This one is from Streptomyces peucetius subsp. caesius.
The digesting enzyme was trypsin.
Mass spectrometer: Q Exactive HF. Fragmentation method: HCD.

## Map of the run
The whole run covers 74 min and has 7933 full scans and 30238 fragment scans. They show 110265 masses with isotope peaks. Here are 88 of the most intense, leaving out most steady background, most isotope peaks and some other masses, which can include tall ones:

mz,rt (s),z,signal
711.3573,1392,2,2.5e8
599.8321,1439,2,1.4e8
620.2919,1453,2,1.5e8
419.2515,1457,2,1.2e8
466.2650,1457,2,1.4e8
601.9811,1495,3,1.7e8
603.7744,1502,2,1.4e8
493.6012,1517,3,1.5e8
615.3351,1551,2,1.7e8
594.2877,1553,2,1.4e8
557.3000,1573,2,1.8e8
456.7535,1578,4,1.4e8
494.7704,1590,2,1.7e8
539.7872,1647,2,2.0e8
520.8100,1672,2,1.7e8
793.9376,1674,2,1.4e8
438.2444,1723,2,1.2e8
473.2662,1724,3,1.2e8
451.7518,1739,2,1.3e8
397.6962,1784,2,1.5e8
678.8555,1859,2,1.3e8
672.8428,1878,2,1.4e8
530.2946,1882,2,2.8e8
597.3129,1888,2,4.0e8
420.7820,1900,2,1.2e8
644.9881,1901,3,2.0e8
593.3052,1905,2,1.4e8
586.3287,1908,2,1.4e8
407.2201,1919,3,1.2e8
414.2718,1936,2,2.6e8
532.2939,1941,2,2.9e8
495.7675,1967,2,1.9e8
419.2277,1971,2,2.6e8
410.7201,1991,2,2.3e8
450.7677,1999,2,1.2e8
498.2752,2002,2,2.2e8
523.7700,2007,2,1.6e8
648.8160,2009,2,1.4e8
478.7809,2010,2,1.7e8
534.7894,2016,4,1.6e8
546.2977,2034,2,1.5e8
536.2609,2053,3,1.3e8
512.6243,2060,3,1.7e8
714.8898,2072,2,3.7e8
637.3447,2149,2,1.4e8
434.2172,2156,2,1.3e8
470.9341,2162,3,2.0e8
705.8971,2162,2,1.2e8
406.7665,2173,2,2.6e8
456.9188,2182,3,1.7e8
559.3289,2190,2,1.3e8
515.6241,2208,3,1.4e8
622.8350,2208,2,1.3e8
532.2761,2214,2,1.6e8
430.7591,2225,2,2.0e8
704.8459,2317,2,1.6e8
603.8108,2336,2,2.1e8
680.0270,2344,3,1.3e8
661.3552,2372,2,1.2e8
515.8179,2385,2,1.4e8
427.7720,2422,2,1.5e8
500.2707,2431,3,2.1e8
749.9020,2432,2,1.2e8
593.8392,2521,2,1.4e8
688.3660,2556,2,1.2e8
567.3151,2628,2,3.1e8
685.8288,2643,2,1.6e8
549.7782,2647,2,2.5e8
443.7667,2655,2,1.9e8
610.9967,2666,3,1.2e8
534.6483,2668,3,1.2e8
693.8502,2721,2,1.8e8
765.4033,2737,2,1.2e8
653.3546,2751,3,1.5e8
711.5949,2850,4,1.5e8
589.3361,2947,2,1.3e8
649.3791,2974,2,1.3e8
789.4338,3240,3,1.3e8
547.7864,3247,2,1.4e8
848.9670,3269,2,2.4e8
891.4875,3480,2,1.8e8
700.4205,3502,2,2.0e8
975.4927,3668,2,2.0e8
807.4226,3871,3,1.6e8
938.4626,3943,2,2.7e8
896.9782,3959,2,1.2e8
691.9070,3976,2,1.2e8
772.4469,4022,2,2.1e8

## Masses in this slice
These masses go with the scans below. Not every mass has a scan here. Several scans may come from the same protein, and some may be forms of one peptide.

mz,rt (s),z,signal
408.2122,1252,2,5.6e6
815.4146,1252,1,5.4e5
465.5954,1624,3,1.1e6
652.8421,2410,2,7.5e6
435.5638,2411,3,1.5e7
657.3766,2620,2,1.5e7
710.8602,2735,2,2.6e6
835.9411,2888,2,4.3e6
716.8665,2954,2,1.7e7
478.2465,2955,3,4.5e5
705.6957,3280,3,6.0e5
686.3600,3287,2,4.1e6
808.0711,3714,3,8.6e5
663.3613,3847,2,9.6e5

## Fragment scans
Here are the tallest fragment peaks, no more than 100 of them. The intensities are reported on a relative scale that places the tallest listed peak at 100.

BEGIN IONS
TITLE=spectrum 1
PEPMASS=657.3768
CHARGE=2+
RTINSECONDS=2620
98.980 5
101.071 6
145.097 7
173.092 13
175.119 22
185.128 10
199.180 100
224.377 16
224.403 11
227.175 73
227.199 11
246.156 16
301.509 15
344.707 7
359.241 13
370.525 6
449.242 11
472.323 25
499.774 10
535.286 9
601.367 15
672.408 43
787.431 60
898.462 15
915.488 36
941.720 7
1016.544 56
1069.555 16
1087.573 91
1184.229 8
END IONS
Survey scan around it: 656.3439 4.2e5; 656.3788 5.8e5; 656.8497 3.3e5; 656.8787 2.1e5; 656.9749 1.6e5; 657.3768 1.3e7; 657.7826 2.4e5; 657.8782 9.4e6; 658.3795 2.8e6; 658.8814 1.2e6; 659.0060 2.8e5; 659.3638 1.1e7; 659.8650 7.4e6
Call: ILATQDAELLAR - very strong, 99%
Fragment assignments: 175.119 -> y1, 246.156 -> y2, 359.241 -> y3, 472.323 -> y4, 601.367 -> y5, 672.408 -> y6, 787.431 -> y7, 915.488 -> y8, 1016.544 -> y9, 1087.573 -> y10, 227.175 -> b2, 898.462 -> y8-NH3, 449.242 -> y8-H2O++, 1069.555 -> y10-H2O, 535.286 -> y10-H2O++, 199.180 -> a2, 145.097 -> internal-AT-CO, 173.092 -> internal-AT, 185.128 -> internal-LA, 101.071 -> imm. Q

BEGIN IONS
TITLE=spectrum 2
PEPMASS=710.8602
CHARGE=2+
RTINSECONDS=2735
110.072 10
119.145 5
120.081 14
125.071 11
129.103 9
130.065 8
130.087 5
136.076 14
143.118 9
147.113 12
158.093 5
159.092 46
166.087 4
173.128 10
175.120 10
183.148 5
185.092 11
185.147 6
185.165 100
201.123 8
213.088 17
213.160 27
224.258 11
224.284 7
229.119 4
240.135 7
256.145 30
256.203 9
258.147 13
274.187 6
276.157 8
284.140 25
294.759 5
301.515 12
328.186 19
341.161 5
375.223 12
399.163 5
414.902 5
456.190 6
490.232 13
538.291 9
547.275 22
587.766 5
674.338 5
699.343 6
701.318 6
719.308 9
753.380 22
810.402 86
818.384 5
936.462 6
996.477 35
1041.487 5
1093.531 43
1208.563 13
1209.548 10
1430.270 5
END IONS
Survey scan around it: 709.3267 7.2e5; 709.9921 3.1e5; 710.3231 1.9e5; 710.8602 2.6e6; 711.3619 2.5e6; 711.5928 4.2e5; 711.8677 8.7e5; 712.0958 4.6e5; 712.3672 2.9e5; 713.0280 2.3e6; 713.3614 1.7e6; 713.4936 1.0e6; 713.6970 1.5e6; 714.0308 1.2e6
Call: VIDPWGGSAYVEK - very strong, 99%
Fragment assignments: 147.113 -> y1, 276.157 -> y2, 375.223 -> y3, 538.291 -> y4, 753.380 -> y7, 810.402 -> y8, 996.477 -> y9, 1093.531 -> y10, 547.275 -> y10++, 1208.563 -> y11, 213.160 -> b2, 328.186 -> b3, 129.103 -> y1-H2O, 130.087 -> y1-NH3, 258.147 -> y2-H2O, 490.232 -> y9-NH3++, 185.165 -> a2, 185.092 -> internal-DP-CO, 201.123 -> internal-ID-CO, 213.088 -> internal-DP, 229.119 -> internal-ID, 256.145 -> internal-PW-CO, 284.140 -> internal-PW, 341.161 -> internal-PWG, 456.190 -> internal-DPWG, 136.076 -> imm. Y, 159.092 -> imm. W

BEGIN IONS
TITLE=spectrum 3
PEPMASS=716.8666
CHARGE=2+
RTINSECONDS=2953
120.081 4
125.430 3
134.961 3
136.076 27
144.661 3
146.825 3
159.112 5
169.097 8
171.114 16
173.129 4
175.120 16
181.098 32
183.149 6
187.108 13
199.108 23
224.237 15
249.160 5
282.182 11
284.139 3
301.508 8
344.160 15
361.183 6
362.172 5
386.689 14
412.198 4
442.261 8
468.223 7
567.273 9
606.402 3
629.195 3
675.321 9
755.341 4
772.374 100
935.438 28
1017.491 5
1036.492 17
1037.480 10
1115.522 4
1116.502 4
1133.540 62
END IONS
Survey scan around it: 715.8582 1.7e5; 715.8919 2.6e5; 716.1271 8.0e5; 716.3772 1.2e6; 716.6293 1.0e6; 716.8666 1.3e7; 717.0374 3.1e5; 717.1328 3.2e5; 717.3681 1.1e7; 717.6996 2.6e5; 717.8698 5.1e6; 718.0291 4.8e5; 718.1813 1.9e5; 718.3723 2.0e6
Call: VSLPTYPWQGER - very strong, 99%
Fragment assignments: 175.120 -> y1, 361.183 -> y3, 675.321 -> y5, 772.374 -> y6, 386.689 -> y6++, 935.438 -> y7, 468.223 -> y7++, 1036.492 -> y8, 1133.540 -> y9, 567.273 -> y9++, 187.108 -> b2, 344.160 -> y3-NH3, 755.341 -> y6-NH3, 1115.522 -> y9-H2O, 1116.502 -> y9-NH3, 169.097 -> b2-H2O, 282.182 -> b3-H2O, 159.112 -> a2, 171.114 -> internal-PT-CO, 181.098 -> internal-PT-H2O, 199.108 -> internal-PT, 284.139 -> internal-PW, 362.172 -> internal-PTY, 412.198 -> internal-PWQ, 136.076 -> imm. Y

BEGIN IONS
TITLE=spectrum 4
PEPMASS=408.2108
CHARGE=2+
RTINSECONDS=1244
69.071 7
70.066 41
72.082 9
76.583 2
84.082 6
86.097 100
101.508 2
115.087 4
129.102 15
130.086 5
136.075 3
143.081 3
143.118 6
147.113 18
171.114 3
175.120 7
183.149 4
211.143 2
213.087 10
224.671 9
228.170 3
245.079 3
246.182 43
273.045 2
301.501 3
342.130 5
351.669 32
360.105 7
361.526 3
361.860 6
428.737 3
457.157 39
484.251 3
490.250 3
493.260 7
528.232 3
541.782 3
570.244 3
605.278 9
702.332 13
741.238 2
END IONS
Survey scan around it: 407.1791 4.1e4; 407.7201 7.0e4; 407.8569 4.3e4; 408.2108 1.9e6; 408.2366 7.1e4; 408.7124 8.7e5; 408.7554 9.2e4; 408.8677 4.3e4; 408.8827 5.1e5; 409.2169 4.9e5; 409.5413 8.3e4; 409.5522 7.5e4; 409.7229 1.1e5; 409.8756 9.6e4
Call: IPDEDVK - very strong, 99%
Fragment assignments: 147.113 -> y1, 246.182 -> y2, 490.250 -> y4, 605.278 -> y5, 702.332 -> y6, 351.669 -> y6++, 211.143 -> b2, 570.244 -> b5, 129.102 -> y1-H2O, 130.086 -> y1-NH3, 228.170 -> y2-H2O, 183.149 -> a2, 213.087 -> internal-PD, 245.079 -> internal-DE, 342.130 -> internal-PDE, 360.105 -> internal-DED, 457.157 -> internal-PDED, 70.066 -> imm. P, 72.082 -> imm. V, 84.082 -> imm. K-NH3, 86.097 -> imm. L/I

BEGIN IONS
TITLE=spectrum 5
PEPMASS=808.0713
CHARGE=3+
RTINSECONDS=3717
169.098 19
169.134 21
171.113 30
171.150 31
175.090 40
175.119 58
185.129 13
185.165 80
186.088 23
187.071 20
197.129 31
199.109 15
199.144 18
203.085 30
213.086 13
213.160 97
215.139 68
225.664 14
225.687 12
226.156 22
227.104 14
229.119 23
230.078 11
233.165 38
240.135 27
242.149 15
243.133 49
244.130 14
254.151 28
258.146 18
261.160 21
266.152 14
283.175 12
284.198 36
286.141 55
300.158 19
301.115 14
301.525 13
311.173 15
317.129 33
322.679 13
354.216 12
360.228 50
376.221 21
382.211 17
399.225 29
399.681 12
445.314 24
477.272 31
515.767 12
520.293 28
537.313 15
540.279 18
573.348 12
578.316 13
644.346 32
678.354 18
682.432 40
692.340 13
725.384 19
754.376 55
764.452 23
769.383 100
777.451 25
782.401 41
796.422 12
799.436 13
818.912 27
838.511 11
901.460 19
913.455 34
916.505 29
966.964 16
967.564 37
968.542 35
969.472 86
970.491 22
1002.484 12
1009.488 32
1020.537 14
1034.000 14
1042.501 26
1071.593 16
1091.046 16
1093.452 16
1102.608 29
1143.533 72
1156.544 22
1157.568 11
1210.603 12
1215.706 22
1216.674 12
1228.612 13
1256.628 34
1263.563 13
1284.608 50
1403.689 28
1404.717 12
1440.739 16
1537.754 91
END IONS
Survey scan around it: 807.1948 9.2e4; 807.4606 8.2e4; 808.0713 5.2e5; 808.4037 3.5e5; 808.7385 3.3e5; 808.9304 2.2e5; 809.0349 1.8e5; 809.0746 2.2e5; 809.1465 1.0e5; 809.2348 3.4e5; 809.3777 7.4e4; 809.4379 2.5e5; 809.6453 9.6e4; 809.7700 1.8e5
Call: AMNADGLLVPGVGAFSAC(cam)MDGLKK - strong, 90%
Fragment assignments: 445.314 -> y4, 1009.488 -> y9, 1156.544 -> y10, 1284.608 -> y12, 692.340 -> y13++, 1537.754 -> y15, 769.383 -> y15++, 818.912 -> y16++, 203.085 -> b2, 317.129 -> b3, 175.090 -> a2

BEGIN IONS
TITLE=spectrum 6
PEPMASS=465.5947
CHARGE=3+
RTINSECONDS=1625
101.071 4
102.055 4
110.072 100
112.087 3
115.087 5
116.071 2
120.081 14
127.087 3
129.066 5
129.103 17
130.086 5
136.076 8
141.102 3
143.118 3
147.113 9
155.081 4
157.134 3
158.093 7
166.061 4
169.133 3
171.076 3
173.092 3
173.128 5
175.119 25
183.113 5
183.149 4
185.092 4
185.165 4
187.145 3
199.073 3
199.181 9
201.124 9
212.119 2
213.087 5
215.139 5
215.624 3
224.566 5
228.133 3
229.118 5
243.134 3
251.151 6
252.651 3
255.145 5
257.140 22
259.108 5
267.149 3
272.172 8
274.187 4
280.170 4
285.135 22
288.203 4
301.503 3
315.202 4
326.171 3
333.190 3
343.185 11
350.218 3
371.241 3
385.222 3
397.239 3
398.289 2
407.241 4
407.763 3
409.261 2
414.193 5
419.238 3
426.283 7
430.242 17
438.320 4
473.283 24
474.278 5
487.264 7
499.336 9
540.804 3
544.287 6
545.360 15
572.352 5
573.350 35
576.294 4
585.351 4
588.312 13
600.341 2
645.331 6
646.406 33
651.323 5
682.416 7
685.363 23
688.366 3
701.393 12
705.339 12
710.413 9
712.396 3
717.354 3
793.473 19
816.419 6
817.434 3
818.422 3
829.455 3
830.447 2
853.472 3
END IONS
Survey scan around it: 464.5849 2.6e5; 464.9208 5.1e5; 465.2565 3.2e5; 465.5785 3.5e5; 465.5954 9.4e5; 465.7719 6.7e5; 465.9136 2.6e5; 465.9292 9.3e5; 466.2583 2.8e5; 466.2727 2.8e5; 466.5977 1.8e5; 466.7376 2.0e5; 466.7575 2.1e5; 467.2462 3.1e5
Call: RVAVFHPDAQVR - very strong, 99%
Fragment assignments: 175.119 -> y1, 274.187 -> y2, 473.283 -> y4, 588.312 -> y5, 685.363 -> y6, 343.185 -> y6++, 426.283 -> b4, 573.350 -> b5, 710.413 -> b6, 158.093 -> y1-NH3, 385.222 -> y3-NH3, 120.081 -> b2-NH3++, 398.289 -> a4, 545.360 -> a5, 682.416 -> a6, 101.071 -> imm. Q, 110.072 -> imm. H, 112.087 -> imm. R-NH3

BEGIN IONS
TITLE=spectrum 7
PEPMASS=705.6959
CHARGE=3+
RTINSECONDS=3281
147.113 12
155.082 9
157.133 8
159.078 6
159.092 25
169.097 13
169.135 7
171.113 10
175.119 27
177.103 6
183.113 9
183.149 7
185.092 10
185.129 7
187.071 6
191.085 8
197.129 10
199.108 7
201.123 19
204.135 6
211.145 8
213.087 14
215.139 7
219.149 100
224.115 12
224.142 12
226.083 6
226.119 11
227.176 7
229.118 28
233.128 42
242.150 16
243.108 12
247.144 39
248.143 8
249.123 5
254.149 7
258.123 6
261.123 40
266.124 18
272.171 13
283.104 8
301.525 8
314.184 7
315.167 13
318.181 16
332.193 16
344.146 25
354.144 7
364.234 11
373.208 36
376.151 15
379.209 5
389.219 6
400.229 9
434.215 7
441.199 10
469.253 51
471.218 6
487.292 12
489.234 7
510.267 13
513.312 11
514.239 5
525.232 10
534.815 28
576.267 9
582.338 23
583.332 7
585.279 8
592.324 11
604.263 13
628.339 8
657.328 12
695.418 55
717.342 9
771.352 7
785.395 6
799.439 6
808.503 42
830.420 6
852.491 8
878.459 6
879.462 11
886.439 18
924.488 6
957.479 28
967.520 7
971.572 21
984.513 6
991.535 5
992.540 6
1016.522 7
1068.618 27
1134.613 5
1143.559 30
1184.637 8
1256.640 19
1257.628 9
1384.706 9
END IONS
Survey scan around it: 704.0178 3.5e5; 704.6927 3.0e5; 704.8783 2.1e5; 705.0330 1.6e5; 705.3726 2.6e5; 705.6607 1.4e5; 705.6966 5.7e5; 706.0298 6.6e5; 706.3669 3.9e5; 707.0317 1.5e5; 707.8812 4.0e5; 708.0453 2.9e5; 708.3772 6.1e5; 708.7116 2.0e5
Call: FVAAVENGALWATQFHPEK - very strong, 99%
Fragment assignments: 147.113 -> y1, 373.208 -> y3, 510.267 -> y4, 785.395 -> y6, 886.439 -> y7, 957.479 -> y8, 1143.559 -> y9, 1256.640 -> y10, 1384.706 -> y12, 247.144 -> b2, 318.181 -> b3, 389.219 -> b4, 219.149 -> a2, 242.150 -> internal-VAA, 243.108 -> internal-NGA, 514.239 -> internal-TQFH, 159.092 -> imm. W

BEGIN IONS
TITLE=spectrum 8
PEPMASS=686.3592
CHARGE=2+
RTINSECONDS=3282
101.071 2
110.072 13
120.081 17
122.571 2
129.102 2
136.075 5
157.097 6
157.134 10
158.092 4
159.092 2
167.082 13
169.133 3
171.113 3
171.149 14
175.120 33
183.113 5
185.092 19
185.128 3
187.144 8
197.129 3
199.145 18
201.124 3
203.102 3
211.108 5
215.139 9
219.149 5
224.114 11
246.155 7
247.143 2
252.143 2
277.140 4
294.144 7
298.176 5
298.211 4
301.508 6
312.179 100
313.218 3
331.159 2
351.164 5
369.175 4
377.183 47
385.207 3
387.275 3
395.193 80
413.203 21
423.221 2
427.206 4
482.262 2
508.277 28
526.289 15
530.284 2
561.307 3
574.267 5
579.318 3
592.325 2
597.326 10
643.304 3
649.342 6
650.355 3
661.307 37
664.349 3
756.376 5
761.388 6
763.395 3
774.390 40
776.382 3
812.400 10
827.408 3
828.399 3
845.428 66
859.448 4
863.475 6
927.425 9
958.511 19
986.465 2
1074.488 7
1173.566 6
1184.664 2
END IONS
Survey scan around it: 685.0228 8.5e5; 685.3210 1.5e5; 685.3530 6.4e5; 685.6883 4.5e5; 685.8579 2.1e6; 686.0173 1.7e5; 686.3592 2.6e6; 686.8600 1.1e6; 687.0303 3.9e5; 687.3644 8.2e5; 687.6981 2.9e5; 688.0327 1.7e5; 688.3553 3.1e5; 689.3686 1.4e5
Call: VVVFDYGFGNVR - very strong, 99%
Fragment assignments: 175.120 -> y1, 592.325 -> y5, 649.342 -> y6, 812.400 -> y7, 927.425 -> y8, 1074.488 -> y9, 1173.566 -> y10, 199.145 -> b2, 298.211 -> b3, 158.092 -> y1-NH3, 171.149 -> a2, 120.081 -> imm. F, 136.075 -> imm. Y

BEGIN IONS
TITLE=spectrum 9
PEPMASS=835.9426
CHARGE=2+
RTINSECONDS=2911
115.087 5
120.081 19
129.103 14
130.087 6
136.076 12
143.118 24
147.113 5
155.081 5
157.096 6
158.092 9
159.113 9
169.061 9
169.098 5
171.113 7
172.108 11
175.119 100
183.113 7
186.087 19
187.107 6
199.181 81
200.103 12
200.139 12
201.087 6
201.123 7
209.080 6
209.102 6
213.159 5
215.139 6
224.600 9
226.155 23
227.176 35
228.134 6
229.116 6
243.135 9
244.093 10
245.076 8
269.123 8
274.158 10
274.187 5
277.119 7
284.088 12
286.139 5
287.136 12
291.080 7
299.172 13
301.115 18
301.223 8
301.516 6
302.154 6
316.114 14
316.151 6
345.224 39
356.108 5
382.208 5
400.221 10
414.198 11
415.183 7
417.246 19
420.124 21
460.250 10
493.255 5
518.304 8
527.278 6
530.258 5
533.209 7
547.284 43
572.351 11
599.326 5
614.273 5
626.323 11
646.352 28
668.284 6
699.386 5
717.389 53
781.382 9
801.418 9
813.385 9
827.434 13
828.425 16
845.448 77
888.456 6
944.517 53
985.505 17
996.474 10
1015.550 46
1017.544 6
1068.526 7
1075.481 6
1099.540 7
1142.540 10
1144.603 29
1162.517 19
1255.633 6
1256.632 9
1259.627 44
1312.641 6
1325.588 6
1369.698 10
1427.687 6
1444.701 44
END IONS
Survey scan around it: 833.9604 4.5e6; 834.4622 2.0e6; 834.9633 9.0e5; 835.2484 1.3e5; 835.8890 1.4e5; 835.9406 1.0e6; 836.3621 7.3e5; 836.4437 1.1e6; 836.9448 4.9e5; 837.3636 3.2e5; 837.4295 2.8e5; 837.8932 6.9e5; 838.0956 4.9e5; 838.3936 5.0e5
Call: LIGQDEAVQAVSDAVR - very strong, 99%
Fragment assignments: 175.119 -> y1, 274.187 -> y2, 345.224 -> y3, 460.250 -> y4, 547.284 -> y5, 646.352 -> y6, 717.389 -> y7, 845.448 -> y8, 944.517 -> y9, 1015.550 -> y10, 1144.603 -> y11, 1259.627 -> y12, 1444.701 -> y14, 227.176 -> b2, 527.278 -> b5, 158.092 -> y1-NH3, 530.258 -> y5-NH3, 699.386 -> y7-H2O, 828.425 -> y8-NH3, 1427.687 -> y14-NH3, 199.181 -> a2, 827.434 -> parent-NH3++, 143.118 -> internal-IG-CO, 159.113 -> internal-VS-CO, 169.098 -> internal-VS-H2O, 171.113 -> internal-IG, 172.108 -> internal-QA-CO, 186.087 -> internal-GQ, 187.107 -> internal-VS, 200.103 -> internal-QA, 200.139 -> internal-VQ-CO, 201.087 -> internal-EA, 228.134 -> internal-VQ, 244.093 -> internal-QD, 245.076 -> internal-DE, 286.139 -> internal-DAV, 299.172 -> internal-IGQ, 301.115 -> internal-GQD, 316.114 -> internal-DEA, 414.198 -> internal-IGQD, 415.183 -> internal-DEAV

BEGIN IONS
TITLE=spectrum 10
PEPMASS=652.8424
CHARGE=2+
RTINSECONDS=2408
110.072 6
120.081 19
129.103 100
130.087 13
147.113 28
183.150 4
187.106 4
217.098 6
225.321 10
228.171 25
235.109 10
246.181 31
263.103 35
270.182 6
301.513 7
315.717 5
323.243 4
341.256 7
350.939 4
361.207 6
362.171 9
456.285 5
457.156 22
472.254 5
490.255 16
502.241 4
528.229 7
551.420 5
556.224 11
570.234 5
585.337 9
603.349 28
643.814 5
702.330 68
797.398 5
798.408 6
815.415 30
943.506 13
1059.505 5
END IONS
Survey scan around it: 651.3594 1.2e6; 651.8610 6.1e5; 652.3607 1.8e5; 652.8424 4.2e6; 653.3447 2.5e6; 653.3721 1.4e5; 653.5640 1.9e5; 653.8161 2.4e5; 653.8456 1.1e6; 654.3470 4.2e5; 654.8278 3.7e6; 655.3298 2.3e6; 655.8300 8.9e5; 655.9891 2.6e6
Relative to scan 4, the neutral mass is about 489.26 Da heavier. The peaks in common include scan 4's y1, y2, y4 and y6. Moved by the same mass: that scan's b5 to 1059.505 (b9 here).
Call: FDVKIPDEDVK - very strong, 99%
Fragment assignments: 147.113 -> y1, 246.181 -> y2, 361.207 -> y3, 490.255 -> y4, 702.330 -> y6, 943.506 -> y8, 472.254 -> y8++, 263.103 -> b2, 362.171 -> b3, 603.349 -> b5, 1059.505 -> b9, 129.103 -> y1-H2O, 130.087 -> y1-NH3, 228.171 -> y2-H2O, 797.398 -> y7-H2O, 585.337 -> b5-H2O, 798.408 -> b7-NH3, 235.109 -> a2, 341.256 -> internal-VKI, 456.285 -> internal-DVKI, 457.156 -> internal-PDED, 556.224 -> internal-PDEDV, 120.081 -> imm. F

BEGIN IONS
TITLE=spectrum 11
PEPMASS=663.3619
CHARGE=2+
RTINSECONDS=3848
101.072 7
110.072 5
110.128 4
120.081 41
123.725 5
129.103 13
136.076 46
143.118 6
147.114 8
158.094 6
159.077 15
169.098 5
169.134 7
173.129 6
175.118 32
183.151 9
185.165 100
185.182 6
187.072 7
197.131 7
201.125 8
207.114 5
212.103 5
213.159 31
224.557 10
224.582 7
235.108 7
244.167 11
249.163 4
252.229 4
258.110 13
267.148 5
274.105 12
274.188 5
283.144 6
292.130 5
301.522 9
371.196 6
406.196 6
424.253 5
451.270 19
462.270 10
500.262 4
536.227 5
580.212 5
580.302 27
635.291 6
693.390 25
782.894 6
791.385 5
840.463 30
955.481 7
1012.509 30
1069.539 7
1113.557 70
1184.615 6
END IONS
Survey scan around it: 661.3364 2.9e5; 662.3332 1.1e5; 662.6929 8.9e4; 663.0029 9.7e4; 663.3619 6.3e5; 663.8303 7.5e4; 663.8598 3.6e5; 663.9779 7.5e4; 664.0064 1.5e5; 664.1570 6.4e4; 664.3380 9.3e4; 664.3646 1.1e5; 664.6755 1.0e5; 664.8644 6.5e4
Call: LVTGDFLEYLR - very strong, 99%
Fragment assignments: 175.118 -> y1, 451.270 -> y3, 580.302 -> y4, 693.390 -> y5, 840.463 -> y6, 955.481 -> y7, 1012.509 -> y8, 1113.557 -> y9, 213.159 -> b2, 158.094 -> y1-NH3, 185.165 -> a2, 159.077 -> internal-TG, 173.129 -> internal-VT-CO, 201.125 -> internal-VT, 274.105 -> internal-TGD, 406.196 -> internal-LEY, 120.081 -> imm. F, 136.076 -> imm. Y

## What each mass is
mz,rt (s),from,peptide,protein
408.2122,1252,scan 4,IPDEDVK,acpP
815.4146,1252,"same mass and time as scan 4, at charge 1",IPDEDVK,acpP
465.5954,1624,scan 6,RVAVFHPDAQVR,-
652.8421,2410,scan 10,FDVKIPDEDVK,acpP
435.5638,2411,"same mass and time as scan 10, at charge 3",FDVKIPDEDVK,acpP
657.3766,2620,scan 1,ILATQDAELLAR,-
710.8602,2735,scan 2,VIDPWGGSAYVEK,-
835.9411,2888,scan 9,LIGQDEAVQAVSDAVR,-
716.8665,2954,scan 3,VSLPTYPWQGER,-
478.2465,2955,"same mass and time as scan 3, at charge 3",VSLPTYPWQGER,-
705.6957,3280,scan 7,FVAAVENGALWATQFHPEK,hisH
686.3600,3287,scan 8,VVVFDYGFGNVR,hisH
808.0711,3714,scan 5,AMNADGLLVPGVGAFSAC(cam)MDGLKK,hisH
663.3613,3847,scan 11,LVTGDFLEYLR,-

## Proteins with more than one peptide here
- Scans 4 and 10: 2 peptides of Acyl carrier protein (acpP, A0ABY6I4N9). These scans cover residues 55-65 of its 82 residues.
- Scans 5, 7 and 8: 3 peptides of Imidazole glycerol phosphate synthase subunit HisH (hisH, A0ABY6I5T0). These scans cover residues 10-21, 43-66 and 182-200 of its 216 residues.